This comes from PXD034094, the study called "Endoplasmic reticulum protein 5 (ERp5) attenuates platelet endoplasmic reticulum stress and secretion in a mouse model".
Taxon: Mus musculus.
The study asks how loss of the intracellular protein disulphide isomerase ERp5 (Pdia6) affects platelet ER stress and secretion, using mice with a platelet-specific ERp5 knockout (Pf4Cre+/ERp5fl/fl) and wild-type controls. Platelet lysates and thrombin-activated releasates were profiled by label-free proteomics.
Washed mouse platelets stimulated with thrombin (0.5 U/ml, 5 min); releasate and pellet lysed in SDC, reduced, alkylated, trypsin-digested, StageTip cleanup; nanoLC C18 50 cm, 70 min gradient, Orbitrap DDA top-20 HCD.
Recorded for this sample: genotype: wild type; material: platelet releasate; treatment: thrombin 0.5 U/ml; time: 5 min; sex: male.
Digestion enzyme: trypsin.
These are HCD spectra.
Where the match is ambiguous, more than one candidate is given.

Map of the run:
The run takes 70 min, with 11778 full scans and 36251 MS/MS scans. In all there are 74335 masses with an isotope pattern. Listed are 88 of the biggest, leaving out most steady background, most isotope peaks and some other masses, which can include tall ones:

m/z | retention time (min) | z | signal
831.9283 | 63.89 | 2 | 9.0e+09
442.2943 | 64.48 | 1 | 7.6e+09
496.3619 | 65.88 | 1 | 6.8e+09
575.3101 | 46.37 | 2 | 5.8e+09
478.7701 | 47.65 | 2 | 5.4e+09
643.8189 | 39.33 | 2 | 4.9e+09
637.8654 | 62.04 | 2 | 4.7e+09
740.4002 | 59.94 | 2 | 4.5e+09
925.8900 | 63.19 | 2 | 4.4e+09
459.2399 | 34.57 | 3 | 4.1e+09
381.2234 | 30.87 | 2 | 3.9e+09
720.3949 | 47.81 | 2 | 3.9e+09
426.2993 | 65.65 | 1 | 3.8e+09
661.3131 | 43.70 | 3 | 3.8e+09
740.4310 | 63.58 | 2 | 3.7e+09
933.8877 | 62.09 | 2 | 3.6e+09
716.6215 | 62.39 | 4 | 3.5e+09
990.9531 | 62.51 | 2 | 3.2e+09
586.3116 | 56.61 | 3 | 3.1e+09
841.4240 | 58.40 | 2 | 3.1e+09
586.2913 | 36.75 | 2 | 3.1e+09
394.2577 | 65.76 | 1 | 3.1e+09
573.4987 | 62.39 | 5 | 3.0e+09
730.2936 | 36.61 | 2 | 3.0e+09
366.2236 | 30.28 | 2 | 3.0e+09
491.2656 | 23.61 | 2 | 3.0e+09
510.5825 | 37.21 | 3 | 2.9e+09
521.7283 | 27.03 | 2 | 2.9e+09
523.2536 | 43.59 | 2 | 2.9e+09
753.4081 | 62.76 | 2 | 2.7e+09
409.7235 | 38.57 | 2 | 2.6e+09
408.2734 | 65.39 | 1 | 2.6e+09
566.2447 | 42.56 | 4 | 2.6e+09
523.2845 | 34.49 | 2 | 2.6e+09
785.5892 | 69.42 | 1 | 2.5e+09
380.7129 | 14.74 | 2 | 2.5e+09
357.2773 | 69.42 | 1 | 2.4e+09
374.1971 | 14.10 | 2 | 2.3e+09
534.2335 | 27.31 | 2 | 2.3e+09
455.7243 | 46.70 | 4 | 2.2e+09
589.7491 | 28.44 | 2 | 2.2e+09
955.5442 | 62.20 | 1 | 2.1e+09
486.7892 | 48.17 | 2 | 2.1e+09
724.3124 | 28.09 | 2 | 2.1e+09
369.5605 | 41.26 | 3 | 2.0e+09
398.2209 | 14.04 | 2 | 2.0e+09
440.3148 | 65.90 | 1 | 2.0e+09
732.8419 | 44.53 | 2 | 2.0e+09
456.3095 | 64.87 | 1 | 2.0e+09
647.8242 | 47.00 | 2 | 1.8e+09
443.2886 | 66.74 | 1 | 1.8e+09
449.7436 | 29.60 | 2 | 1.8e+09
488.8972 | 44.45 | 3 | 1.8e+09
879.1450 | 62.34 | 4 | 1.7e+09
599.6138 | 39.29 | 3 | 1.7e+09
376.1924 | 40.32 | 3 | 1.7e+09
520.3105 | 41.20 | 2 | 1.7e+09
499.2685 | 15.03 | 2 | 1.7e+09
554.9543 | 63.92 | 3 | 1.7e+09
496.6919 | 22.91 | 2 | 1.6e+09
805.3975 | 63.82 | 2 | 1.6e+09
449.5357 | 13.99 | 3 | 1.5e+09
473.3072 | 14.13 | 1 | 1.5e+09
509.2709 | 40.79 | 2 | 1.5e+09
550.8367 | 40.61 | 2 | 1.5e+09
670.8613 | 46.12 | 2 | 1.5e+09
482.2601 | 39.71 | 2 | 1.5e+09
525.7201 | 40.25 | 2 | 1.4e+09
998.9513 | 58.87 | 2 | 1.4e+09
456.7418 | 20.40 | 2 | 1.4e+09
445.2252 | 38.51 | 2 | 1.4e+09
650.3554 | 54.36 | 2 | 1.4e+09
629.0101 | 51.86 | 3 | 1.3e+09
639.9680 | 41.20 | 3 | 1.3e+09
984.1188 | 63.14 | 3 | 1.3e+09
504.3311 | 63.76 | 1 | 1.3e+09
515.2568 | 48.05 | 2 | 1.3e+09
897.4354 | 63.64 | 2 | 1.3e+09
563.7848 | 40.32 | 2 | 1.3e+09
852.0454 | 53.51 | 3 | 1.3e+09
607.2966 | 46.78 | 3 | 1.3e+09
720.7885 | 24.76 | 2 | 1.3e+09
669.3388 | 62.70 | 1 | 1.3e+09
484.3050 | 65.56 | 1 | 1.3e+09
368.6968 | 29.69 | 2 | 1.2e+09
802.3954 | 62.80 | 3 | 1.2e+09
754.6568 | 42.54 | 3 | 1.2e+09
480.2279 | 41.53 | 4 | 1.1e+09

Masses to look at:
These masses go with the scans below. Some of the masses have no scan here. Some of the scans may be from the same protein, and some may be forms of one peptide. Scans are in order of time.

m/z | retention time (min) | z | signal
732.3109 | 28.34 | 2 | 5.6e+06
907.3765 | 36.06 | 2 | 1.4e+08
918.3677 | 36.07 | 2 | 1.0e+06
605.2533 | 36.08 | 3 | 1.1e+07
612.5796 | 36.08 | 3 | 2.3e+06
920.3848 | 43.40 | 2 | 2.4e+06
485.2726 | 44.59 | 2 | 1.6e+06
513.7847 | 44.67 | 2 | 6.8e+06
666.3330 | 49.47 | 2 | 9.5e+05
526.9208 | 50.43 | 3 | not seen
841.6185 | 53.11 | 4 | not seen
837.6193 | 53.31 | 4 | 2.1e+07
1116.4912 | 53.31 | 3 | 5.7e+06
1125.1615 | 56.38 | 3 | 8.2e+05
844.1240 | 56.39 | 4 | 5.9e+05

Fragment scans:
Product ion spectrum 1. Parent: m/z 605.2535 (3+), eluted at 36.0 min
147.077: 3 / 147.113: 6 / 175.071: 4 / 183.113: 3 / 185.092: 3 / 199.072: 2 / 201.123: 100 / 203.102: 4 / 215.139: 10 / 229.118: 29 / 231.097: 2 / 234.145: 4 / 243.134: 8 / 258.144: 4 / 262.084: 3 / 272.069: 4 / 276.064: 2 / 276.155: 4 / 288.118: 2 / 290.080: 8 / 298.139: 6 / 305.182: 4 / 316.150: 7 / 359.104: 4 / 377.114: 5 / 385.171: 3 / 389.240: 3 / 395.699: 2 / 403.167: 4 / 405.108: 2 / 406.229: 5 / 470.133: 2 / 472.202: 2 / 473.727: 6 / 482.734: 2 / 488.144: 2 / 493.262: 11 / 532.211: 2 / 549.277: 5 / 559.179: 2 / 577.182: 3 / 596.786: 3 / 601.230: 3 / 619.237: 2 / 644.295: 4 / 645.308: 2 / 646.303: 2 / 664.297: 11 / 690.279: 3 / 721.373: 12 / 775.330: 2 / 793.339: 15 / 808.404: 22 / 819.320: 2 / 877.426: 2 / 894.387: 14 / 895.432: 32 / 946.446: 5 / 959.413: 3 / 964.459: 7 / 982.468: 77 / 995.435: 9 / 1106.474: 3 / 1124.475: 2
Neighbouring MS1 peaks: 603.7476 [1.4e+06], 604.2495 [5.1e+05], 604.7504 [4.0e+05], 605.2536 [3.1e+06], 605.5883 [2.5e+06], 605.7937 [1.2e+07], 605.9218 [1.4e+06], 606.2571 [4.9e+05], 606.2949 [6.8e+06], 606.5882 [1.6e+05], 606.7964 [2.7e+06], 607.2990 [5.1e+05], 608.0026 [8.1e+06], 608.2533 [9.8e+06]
Identified fragments: 147.113 (y1); 215.139 (a2); 243.134 (b2); 258.144 (y2-H2O); 276.155 (y2); 288.118 (int(ESA)); 359.104 (int(C[+57.0215]ES-H2O)); 377.114 (int(C[+57.0215]ES)); 389.240 (y3); 403.167 (b3); 405.108 (int(EDC[+57.0215])); 532.211 (b4); 549.277 (y4); 601.230 (b5-H2O); 619.237 (b5); 664.297 (y5); 690.279 (b6); 775.330 (y6-H2O); 793.339 (y6); 819.320 (b7); 894.387 (y7); 995.435 (y8); 1106.474 (y9-H2O); 1124.475 (y9)
Candidate: IEC[+57.0215]ESAETTEDC[+57.0215]IEK, probability 99%
From: Serotransferrin (Tf, Q921I1)
Probable co-eluting peptide: DLSSSDLSTASK (2+, m/z 605.79): 229.118 (b2); 234.145 (y2); 305.182 (y3); 316.150 (b3); 406.229 (y4); 493.262 (y5); 721.373 (y7); 808.404 (y8); 895.432 (y9); 982.468 (y10)

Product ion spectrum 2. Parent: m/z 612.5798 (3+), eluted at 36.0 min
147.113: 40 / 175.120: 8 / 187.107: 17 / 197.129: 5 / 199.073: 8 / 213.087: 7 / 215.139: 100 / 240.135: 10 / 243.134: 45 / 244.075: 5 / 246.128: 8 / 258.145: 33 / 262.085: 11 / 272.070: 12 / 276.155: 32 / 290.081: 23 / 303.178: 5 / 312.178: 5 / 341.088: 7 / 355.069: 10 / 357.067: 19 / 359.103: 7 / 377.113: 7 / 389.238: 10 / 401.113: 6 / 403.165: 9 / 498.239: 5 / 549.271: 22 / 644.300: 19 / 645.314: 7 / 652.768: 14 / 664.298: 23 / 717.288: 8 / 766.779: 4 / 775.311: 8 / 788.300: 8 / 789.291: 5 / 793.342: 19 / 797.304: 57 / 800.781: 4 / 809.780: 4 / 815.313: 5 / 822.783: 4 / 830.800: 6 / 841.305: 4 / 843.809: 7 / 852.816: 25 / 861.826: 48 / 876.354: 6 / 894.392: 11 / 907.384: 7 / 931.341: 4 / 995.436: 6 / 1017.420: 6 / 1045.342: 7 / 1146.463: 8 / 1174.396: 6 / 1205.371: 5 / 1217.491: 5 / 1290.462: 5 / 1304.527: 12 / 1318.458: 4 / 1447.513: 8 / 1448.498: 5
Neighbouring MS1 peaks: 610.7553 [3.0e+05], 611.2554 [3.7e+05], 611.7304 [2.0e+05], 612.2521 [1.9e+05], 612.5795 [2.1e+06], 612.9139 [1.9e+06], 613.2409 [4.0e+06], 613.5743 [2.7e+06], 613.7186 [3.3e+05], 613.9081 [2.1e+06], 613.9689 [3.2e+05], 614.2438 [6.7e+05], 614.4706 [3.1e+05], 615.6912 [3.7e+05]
Compared with scan 1, the neutral mass is about 21.98 Da heavier. The peaks in common include scan 1's y1, y2, y3, y4, y5, y6, y7 and y8. Moved by the same mass: scan 1's b7 to 841.305, y9 to 1146.463.
Identified fragments: 147.113 (y1); 215.139 (a2); 243.134 (b2); 258.145 (y2-H2O); 262.085 (int(EC[+57.0215]-CO)); 272.070 (int(EC[+57.0215]-H2O)); 276.155 (y2); 290.081 (int(EC[+57.0215])); 359.103 (int(C[+57.0215]ES-H2O)); 377.113 (int(C[+57.0215]ES)); 389.238 (y3); 403.165 (b3); 549.271 (y4); 652.768 (y11(2+)); 664.298 (y5); 717.288 (y12(2+)); 788.300 (y13-H2O(2+)); 793.342 (y6); 797.304 (y13(2+)); 841.305 (b7); 852.816 (y14-H2O(2+)); 861.826 (y14(2+)); 894.392 (y7); 995.436 (y8); 1146.463 (y9); 1217.491 (y10); 1304.527 (y11)
Candidate: IEC[+57.0215]ESAETTEDC[+57.0215]IEK plus a sodium ion in place of a proton (+21.982 Da), site not determined, probability 90%
From: Serotransferrin (Tf, Q921I1)

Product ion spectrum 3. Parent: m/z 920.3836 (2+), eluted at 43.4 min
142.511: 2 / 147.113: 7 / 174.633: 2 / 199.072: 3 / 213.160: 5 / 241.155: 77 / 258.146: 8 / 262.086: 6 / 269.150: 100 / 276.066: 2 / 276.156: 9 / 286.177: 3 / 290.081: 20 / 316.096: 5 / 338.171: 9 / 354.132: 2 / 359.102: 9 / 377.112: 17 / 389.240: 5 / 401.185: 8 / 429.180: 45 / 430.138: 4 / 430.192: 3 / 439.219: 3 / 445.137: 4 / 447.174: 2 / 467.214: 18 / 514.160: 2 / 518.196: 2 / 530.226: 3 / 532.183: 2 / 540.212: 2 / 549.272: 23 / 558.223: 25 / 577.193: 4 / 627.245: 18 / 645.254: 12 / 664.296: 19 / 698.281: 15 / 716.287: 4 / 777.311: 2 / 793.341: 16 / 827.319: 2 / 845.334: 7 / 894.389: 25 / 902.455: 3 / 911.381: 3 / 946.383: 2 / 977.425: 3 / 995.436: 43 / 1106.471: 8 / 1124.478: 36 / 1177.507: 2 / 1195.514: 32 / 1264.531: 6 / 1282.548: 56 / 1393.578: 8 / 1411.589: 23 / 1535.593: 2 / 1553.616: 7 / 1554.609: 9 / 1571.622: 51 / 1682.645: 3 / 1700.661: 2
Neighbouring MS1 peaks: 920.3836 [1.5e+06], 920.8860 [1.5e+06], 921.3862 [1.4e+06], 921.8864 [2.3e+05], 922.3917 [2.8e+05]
Compared with scan 1, the neutral mass is about 26.01 Da heavier. The peaks in common include that scan's y2, y3, y4, y5, y6, y7, y8 and y9. Shifted by that mass: that scan's b2 to 269.150, b3 to 429.180, b4 to 558.223, b5 to 645.254, b6 to 716.287.
Identified fragments: 147.113 (y1); 241.155 (a2); 258.146 (y2-H2O); 262.086 (int(EC[+57.0215]-CO)); 269.150 (b2); 276.066 (int(DC[+57.0215])); 276.156 (y2); 290.081 (int(EC[+57.0215])); 359.102 (int(C[+57.0215]ES-H2O)); 377.112 (int(C[+57.0215]ES)); 389.240 (y3); 401.185 (a3); 429.180 (b3); 447.174 (int(TTED)); 518.196 (int(EDC[+57.0215]I)); 530.226 (a4); 540.212 (b4-H2O); 549.272 (y4); 558.223 (b4); 627.245 (b5-H2O); 645.254 (b5); 664.296 (y5); 698.281 (b6-H2O); 716.287 (b6); 777.311 (y13-H2O(2+)); 793.341 (y6); 827.319 (b7-H2O); 845.334 (b7); 894.389 (y7); 911.381 (p-H2O(2+)); 946.383 (b8); 977.425 (y8-H2O); 995.436 (y8); 1106.471 (y9-H2O); 1124.478 (y9); 1177.507 (y10-H2O); 1195.514 (y10); 1264.531 (y11-H2O); 1282.548 (y11); 1393.578 (y12-H2O); 1411.589 (y12); 1553.616 (y13-H2O); 1554.609 (y13-H2O 13C); 1571.622 (y13); 1682.645 (y14-H2O); 1700.661 (y14)
Candidate: [+26.0157]-IEC[+57.0215]ESAETTEDC[+57.0215]IEK, probability 80%
From: Serotransferrin (Tf, Q921I1), if the peptide is right

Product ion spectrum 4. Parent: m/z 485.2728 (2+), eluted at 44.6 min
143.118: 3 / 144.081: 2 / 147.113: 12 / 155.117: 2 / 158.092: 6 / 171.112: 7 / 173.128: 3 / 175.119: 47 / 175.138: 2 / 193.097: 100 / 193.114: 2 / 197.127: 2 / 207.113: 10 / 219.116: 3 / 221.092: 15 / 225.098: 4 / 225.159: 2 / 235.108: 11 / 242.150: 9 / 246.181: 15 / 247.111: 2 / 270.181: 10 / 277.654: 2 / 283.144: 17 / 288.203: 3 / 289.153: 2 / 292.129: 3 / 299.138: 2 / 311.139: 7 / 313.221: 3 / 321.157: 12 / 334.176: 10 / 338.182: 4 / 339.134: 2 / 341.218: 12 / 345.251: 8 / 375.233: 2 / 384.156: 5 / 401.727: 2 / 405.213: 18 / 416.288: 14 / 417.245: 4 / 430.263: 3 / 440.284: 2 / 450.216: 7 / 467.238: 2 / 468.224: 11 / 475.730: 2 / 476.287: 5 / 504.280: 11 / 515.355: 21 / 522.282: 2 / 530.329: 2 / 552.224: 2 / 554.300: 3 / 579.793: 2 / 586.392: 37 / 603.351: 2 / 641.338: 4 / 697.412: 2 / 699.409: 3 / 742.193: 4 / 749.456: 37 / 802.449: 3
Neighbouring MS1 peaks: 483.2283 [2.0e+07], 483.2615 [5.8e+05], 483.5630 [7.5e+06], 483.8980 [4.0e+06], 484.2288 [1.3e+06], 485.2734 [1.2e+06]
Identified fragments: 143.118 (int(AV-CO)); 147.113 (y1); 171.112 (int(AV)); 193.097 (a2); 207.113 (int(YA-CO)); 221.092 (b2); 235.108 (int(YA)); 242.150 (int(AVA)); 246.181 (y2); 270.181 (int(VAV)); 334.176 (int(YAV)); 341.218 (int(AVAV)); 345.251 (y3); 375.233 (y7(2+)); 384.156 (b3); 405.213 (int(YAVA)); 416.288 (y4); 515.355 (y5); 586.392 (y6); 749.456 (y7)
Candidate: GYYAVAVVK, probability 99%
From: Serotransferrin (Tf, Q921I1)

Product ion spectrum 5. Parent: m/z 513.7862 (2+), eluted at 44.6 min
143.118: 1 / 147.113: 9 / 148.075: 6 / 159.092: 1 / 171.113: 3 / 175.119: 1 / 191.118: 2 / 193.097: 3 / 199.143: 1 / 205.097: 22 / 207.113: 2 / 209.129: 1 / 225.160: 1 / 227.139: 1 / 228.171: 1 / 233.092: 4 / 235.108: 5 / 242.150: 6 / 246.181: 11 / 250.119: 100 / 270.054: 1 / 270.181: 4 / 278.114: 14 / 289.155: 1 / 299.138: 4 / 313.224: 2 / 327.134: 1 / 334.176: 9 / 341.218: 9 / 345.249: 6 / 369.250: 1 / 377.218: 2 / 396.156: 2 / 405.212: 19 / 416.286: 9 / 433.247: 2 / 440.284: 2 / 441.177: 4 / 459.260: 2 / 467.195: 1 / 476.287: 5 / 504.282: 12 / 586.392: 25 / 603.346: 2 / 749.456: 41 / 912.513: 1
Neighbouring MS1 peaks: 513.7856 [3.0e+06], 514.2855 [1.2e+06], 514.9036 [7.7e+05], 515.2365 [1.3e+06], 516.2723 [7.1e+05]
Against scan 4, this peptide measures about 57.03 Da heavier. The peaks in common include that scan's y1, y2, y3, y4, y6 and y7. Moved by the same mass: that scan's b2 to 278.114, b3 to 441.177.
Identified fragments: 143.118 (int(AV-CO)); 147.113 (y1); 171.113 (int(AV)); 199.143 (int(VV)); 207.113 (int(YA-CO)); 228.171 (y2-H2O); 235.108 (int(YA)); 242.150 (int(AVA)); 246.181 (y2); 250.119 (a2); 270.181 (int(VAV)); 278.114 (b2); 299.138 (int(YY-CO)); 327.134 (int(YY)); 334.176 (int(YAV)); 341.218 (int(AVAV)); 345.249 (y3); 369.250 (int(VAVV)); 405.212 (int(YAVA)); 416.286 (y4); 441.177 (b3); 586.392 (y6); 749.456 (y7); 912.513 (y8)
Candidate: [+57.0215]-GYYAVAVVK, probability 85%
From: Serotransferrin (Tf, Q921I1)

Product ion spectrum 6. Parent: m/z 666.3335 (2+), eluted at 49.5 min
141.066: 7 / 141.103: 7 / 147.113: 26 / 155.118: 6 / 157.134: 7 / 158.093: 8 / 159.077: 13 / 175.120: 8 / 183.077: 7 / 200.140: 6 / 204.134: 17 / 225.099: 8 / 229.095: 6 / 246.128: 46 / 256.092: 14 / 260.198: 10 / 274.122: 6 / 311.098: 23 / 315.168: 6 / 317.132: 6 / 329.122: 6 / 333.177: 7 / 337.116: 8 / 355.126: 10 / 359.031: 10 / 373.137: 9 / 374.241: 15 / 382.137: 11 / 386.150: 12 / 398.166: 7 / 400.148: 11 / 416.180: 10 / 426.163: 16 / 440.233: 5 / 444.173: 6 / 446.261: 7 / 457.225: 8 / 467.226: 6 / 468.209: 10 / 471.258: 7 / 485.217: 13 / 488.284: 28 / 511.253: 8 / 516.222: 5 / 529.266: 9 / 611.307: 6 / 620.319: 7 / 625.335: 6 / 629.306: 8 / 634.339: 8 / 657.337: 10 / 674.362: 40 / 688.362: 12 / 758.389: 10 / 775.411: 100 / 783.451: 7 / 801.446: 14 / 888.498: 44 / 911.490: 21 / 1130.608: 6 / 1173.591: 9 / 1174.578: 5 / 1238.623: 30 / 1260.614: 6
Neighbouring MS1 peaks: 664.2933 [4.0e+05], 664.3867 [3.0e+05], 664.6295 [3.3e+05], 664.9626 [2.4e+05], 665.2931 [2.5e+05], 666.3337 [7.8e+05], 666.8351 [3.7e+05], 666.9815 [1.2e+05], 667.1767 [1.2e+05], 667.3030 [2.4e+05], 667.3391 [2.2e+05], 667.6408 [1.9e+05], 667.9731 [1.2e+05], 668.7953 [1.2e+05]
Identified fragments: 141.066 (b2-H2O); 147.113 (y1); 159.077 (b2); 229.095 (int(NN)); 256.092 (b3); 260.198 (y2); 373.137 (int(SD[-18.0106]TS)); 374.241 (y3); 416.180 (a5); 426.163 (b5-H2O); 444.173 (b5); 471.258 (y4-NH3); 488.284 (y4); 516.222 (int(TWNN)); 657.337 (p-H2O(2+)); 674.362 (y5); 758.389 (y6-NH3); 775.411 (y6); 888.498 (y7); 1173.591 (y10); 1260.614 (y11)
Candidate: ASD[-18.0106]TSITWNNLK, probability 30% or ASDT[-18.0106]SITWNNLK, probability 30% or ASDTS[-18.0106]ITWNNLK, probability 25%
The fragments leave the site open.
From: Serotransferrin (Tf, Q921I1)

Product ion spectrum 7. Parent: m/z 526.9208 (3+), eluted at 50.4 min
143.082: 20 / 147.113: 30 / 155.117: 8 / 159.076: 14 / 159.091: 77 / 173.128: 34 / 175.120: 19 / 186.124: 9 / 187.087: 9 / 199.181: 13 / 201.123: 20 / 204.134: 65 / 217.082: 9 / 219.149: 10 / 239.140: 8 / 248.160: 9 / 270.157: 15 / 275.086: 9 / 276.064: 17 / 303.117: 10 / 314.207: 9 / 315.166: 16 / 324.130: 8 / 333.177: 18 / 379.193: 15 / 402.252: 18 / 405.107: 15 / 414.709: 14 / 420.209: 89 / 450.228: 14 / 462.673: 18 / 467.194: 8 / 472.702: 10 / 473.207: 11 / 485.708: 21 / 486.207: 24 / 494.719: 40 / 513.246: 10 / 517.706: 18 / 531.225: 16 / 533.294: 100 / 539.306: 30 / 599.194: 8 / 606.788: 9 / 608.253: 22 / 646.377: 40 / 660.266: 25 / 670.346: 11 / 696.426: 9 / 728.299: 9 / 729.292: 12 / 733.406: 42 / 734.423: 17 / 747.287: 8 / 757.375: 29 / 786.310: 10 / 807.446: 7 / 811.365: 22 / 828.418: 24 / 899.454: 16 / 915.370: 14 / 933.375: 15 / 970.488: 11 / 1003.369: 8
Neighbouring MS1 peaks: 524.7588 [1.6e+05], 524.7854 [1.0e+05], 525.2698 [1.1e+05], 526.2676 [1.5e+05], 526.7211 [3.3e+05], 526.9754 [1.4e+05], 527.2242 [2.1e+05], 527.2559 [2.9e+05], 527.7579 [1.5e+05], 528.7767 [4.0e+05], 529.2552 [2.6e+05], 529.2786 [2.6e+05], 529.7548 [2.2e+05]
Identified fragments: 147.113 (y1); 159.091 (Imm-W); 173.128 (int(SI-CO)); 186.124 (y2-H2O); 201.123 (int(SI)); 204.134 (y2); 217.082 (int(SE)); 239.140 (b2-NH3); 276.064 (int(C[+57.0215]D)); 314.207 (int(SII)); 315.166 (y3-H2O); 333.177 (y3); 405.107 (int(C[+57.0215]DE)); 420.209 (y4); 467.194 (b7(2+)); 531.225 (b4); 533.294 (y5); 646.377 (y6); 660.266 (b5); 733.406 (y7); 915.370 (b7-H2O); 933.375 (b7)
Candidate: [+26.0157]-TKC[+57.0215]DEWSIISEGK, probability 85%
From: Serotransferrin (Tf, Q921I1)

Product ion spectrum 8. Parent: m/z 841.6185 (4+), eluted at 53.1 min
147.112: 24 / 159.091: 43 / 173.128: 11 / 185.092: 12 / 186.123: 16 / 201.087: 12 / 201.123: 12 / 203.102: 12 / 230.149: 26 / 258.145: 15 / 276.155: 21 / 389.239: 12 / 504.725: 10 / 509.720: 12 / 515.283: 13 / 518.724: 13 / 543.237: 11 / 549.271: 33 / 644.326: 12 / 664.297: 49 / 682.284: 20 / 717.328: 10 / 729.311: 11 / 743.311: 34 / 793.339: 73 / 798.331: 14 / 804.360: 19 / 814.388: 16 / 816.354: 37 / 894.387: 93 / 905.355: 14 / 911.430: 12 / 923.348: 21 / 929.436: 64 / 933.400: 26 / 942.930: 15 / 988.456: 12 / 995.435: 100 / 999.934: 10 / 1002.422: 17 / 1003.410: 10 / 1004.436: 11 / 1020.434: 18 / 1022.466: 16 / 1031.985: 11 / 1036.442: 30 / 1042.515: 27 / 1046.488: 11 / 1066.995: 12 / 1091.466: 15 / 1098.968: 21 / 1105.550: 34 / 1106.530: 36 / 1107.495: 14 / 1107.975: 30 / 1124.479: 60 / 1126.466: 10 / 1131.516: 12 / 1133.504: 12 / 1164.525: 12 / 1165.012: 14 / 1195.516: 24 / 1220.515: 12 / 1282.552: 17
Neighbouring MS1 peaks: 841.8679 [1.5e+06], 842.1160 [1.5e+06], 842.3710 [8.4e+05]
Against scan 1, this peptide measures about 1549.71 Da heavier. Recurring here: scan 1's y2, y3, y4, y5, y6, y7, y8 and y9.
Identified fragments: 147.112 (y1); 159.091 (Imm-W); 173.128 (int(SI-CO)); 185.092 (int(TT-H2O)); 186.123 (int(GK)); 201.087 (int(AE)); 201.123 (int(SI)); 203.102 (int(TT)); 230.149 (b2); 258.145 (y2-H2O); 276.155 (y2); 389.239 (y3); 509.720 (b8-H2O(2+)); 518.724 (b8(2+)); 549.271 (y4); 664.297 (y5); 793.339 (y6); 816.354 (y27(4+)); 894.387 (y7); 905.355 (b7-H2O); 923.348 (b7); 995.435 (y8); 999.934 (y17(2+)); 1036.442 (b8); 1098.968 (y19-H2O(2+)); 1107.975 (y19(2+)); 1124.479 (y9); 1131.516 (b9-H2O); 1164.525 (y20(2+)); 1195.516 (y10); 1282.552 (y11)
Candidate: TKC[+57.0215]DEW[+15.9949]SIISEGKIEC[+57.0215]ESAETTEDC[+57.0215]IEK, probability 70%
From: Serotransferrin (Tf, Q921I1), if the peptide is right

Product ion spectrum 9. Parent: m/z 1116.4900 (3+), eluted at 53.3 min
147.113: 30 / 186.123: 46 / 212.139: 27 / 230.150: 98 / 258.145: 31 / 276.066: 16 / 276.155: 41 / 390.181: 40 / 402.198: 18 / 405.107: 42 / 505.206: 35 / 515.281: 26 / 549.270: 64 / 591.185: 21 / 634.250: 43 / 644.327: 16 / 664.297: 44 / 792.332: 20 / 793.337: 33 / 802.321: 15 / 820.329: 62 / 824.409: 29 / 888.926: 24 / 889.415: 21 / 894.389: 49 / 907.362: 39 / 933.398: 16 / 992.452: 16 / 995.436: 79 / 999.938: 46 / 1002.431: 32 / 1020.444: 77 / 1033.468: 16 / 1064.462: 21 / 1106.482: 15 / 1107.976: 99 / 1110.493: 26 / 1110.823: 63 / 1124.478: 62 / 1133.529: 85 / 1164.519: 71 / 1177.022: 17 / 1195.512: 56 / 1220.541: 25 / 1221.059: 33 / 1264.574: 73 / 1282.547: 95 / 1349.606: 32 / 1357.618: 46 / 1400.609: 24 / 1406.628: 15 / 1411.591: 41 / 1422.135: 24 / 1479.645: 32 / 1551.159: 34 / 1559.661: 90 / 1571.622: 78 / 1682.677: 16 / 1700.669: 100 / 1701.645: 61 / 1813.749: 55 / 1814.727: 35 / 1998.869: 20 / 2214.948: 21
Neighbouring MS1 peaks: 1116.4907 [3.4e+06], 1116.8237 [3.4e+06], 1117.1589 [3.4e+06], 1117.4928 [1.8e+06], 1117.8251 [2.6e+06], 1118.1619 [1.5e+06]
Against scan 1, the neutral mass is about 1533.71 Da heavier. Recurring here: that scan's y1, y2, y4, y5, y6, y7, y8 and y9.
Identified fragments: 147.113 (y1); 186.123 (int(GK)); 212.139 (b2-H2O); 230.150 (b2); 258.145 (y2-H2O); 276.066 (int(C[+57.0215]D)); 276.155 (y2); 390.181 (b3); 402.198 (int(SEGK)); 405.107 (int(C[+57.0215]DE)); 505.206 (b4); 549.270 (y4); 591.185 (int(C[+57.0215]DEW)); 634.250 (b5); 664.297 (y5); 792.332 (a6); 793.337 (y6); 802.321 (b6-H2O); 820.329 (b6); 824.409 (b14(2+)); 888.926 (b15(2+)); 894.389 (y7); 907.362 (b7); 992.452 (a8); 995.436 (y8); 999.938 (y17(2+)); 1002.431 (b8-H2O); 1020.444 (b8); 1033.468 (b17(2+)); 1064.462 (y18(2+)); 1107.976 (y19(2+)); 1110.493 (p-H2O(3+)); 1110.823 (p-NH3(3+)); 1124.478 (y9); 1133.529 (b9); 1164.519 (y20(2+)); 1177.022 (b20(2+)); 1195.512 (y10); 1221.059 (y21(2+)); 1264.574 (y22(2+)); 1282.547 (y11); 1349.606 (b11); 1357.618 (y23(2+)); 1406.628 (b12); 1411.591 (y12); 1422.135 (y24(2+)); 1479.645 (y25(2+)); 1551.159 (y26-NH3(2+)); 1559.661 (y26(2+)); 1571.622 (y13); 1700.669 (y14); 1813.749 (y15); 1998.869 (y17); 2214.948 (y19)
Candidate: TKC[+57.0215]DEWSIISEGKIEC[+57.0215]ESAETTEDC[+57.0215]IEK, probability 99%
From: Serotransferrin (Tf, Q921I1)

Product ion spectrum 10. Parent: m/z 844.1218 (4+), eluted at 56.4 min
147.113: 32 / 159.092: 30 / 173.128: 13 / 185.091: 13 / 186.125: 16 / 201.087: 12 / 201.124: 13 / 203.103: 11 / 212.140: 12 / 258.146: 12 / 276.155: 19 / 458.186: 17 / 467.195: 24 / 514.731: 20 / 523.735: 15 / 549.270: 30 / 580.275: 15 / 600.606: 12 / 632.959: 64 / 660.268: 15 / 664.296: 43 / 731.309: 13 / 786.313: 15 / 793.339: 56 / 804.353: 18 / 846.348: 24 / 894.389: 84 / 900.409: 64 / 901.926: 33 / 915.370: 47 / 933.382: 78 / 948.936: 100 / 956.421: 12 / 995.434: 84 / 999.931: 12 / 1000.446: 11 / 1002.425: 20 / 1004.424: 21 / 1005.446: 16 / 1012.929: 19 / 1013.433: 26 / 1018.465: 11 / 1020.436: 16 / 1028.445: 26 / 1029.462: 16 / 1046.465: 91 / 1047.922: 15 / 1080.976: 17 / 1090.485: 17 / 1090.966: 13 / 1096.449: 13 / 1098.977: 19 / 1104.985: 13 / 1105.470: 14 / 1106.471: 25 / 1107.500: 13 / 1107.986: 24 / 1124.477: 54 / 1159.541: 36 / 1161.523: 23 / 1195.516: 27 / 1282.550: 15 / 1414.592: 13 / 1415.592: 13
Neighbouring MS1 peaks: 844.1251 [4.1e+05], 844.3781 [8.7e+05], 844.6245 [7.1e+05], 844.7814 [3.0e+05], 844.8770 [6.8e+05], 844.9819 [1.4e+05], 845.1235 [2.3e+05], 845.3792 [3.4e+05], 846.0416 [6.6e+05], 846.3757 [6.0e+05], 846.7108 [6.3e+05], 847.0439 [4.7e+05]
Against scan 9, the neutral mass is about 26.01 Da heavier. Shared peaks include that scan's y6, y7, y8, y9, y10, y11, y17(2+) and y19(2+). Shifted by that mass: that scan's b5 to 660.268, b6 to 846.348, b7 to 933.382, b8 to 1046.465, b9 to 1159.541.
Identified fragments: 147.113 (y1); 159.092 (Imm-W); 173.128 (int(SI-CO)); 185.091 (int(TT-H2O)); 186.125 (int(GK)); 201.087 (int(AE)); 201.124 (int(SI)); 203.103 (int(TT)); 258.146 (y2-H2O); 276.155 (y2); 458.186 (b7-H2O(2+)); 467.195 (b7(2+)); 514.731 (b8-H2O(2+)); 523.735 (b8(2+)); 549.270 (y4); 580.275 (b9(2+)); 660.268 (b5); 664.296 (y5); 786.313 (y13(2+)); 793.339 (y6); 846.348 (b6); 894.389 (y7); 901.926 (b15(2+)); 915.370 (b7-H2O); 933.382 (b7); 995.434 (y8); 999.931 (y17(2+)); 1018.465 (a8); 1028.445 (b8-H2O); 1046.465 (b8); 1080.976 (b18-H2O(2+)); 1098.977 (y19-H2O(2+)); 1106.471 (y9-H2O); 1107.986 (y19(2+)); 1124.477 (y9); 1159.541 (b9); 1195.516 (y10); 1282.550 (y11)
Candidate: [+26.0157]-TKC[+57.0215]DEWSIISEGKIEC[+57.0215]ESAETTEDC[+57.0215]IEK, probability 65%
From: Serotransferrin (Tf, Q921I1), if the peptide is right

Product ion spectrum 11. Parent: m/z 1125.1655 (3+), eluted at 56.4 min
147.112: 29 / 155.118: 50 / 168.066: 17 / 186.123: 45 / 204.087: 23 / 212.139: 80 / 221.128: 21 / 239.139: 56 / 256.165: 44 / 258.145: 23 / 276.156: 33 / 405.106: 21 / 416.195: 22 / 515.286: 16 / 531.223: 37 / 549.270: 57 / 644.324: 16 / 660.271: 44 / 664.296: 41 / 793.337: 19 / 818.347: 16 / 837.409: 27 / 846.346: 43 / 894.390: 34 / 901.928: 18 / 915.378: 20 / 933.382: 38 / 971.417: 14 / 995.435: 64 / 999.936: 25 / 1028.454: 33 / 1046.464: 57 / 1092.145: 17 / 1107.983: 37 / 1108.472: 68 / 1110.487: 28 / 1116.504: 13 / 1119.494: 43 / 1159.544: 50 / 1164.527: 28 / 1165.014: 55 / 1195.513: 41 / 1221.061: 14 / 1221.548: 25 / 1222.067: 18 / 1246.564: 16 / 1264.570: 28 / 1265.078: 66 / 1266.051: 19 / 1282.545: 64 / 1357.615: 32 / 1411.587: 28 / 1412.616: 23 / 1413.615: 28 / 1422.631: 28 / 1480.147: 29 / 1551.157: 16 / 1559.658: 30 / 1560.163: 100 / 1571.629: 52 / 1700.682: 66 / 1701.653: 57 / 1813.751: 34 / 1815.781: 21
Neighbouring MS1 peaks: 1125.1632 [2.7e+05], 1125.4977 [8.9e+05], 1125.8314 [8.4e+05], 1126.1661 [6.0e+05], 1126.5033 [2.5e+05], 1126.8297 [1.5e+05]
Relative to scan 9, this peptide measures about 26.03 Da heavier. Shared peaks include scan 9's y15, y17(2+), y19(2+), y20(2+), y21(2+), y22(2+), y23(2+) and y26(2+). Shifted by that mass: scan 9's b4 to 531.223, b5 to 660.271, b6 to 846.346, b7 to 933.382, b8 to 1046.464.
Identified fragments: 147.112 (y1); 186.123 (int(GK)); 239.139 (b2-NH3); 256.165 (b2); 258.145 (y2-H2O); 276.156 (y2); 405.106 (int(C[+57.0215]DE)); 416.195 (b3); 531.223 (b4); 549.270 (y4); 660.271 (b5); 664.296 (y5); 793.337 (y6); 818.347 (a6); 837.409 (b14(2+)); 846.346 (b6); 894.390 (y7); 901.928 (b15(2+)); 915.378 (b7-H2O); 933.382 (b7); 971.417 (y16(2+)); 995.435 (y8); 999.936 (y17(2+)); 1028.454 (b8-H2O); 1046.464 (b8); 1107.983 (y19(2+)); 1116.504 (b19-H2O(2+)); 1119.494 (p-NH3(3+)); 1159.544 (b9); 1164.527 (y20(2+)); 1195.513 (y10); 1221.061 (y21(2+)); 1246.564 (b10); 1264.570 (y22(2+)); 1265.078 (y22(2+) 13C); 1282.545 (y11); 1357.615 (y23(2+)); 1411.587 (y12); 1413.615 (y24-NH3(2+)); 1551.157 (y26-NH3(2+)); 1559.658 (y26(2+)); 1560.163 (y26(2+) 13C); 1571.629 (y13); 1700.682 (y14); 1813.751 (y15)
Candidate: [+26.0157]-TKC[+57.0215]DEWSIISEGKIEC[+57.0215]ESAETTEDC[+57.0215]IEK, probability 85%
From: Serotransferrin (Tf, Q921I1)

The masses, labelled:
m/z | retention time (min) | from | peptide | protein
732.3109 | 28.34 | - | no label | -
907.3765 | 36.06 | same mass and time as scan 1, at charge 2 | IEC[+57.0215]ESAETTEDC[+57.0215]IEK | Tf
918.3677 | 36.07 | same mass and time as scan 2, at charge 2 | IEC[+57.0215]ESAETTEDC[+57.0215]IEK with a sodium ion in place of a proton (+21.982 Da) (unlocalised) | Tf
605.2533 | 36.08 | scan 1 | IEC[+57.0215]ESAETTEDC[+57.0215]IEK | Tf
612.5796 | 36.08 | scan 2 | IEC[+57.0215]ESAETTEDC[+57.0215]IEK and a sodium ion in place of a proton (+21.982 Da), position not fixed by the fragments | Tf
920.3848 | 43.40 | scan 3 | [+26.0157]-IEC[+57.0215]ESAETTEDC[+57.0215]IEK (uncertain) | Tf, if the peptide is right
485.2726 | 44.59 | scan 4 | GYYAVAVVK | Tf
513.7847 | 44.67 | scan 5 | [+57.0215]-GYYAVAVVK | Tf
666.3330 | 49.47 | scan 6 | ASD[-18.0106]TSITWNNLK (site uncertain) | Tf
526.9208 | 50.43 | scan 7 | [+26.0157]-TKC[+57.0215]DEWSIISEGK | Tf
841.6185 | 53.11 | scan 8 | TKC[+57.0215]DEW[+15.9949]SIISEGKIEC[+57.0215]ESAETTEDC[+57.0215]IEK (uncertain) | Tf, if the peptide is right
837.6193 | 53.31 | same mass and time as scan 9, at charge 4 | TKC[+57.0215]DEWSIISEGKIEC[+57.0215]ESAETTEDC[+57.0215]IEK | Tf
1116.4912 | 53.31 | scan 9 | TKC[+57.0215]DEWSIISEGKIEC[+57.0215]ESAETTEDC[+57.0215]IEK | Tf
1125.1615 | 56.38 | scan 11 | [+26.0157]-TKC[+57.0215]DEWSIISEGKIEC[+57.0215]ESAETTEDC[+57.0215]IEK | Tf
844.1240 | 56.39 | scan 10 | [+26.0157]-TKC[+57.0215]DEWSIISEGKIEC[+57.0215]ESAETTEDC[+57.0215]IEK (uncertain) | Tf, if the peptide is right

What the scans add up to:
- Scans 1, 2, 4, 5, 6, 7, 9 and 11: 5 peptides of Serotransferrin (Tf, Q921I1). These scans cover residues 371-398 and 447-467 of its 697 residues. Scans 3, 8 and 10 may belong here too.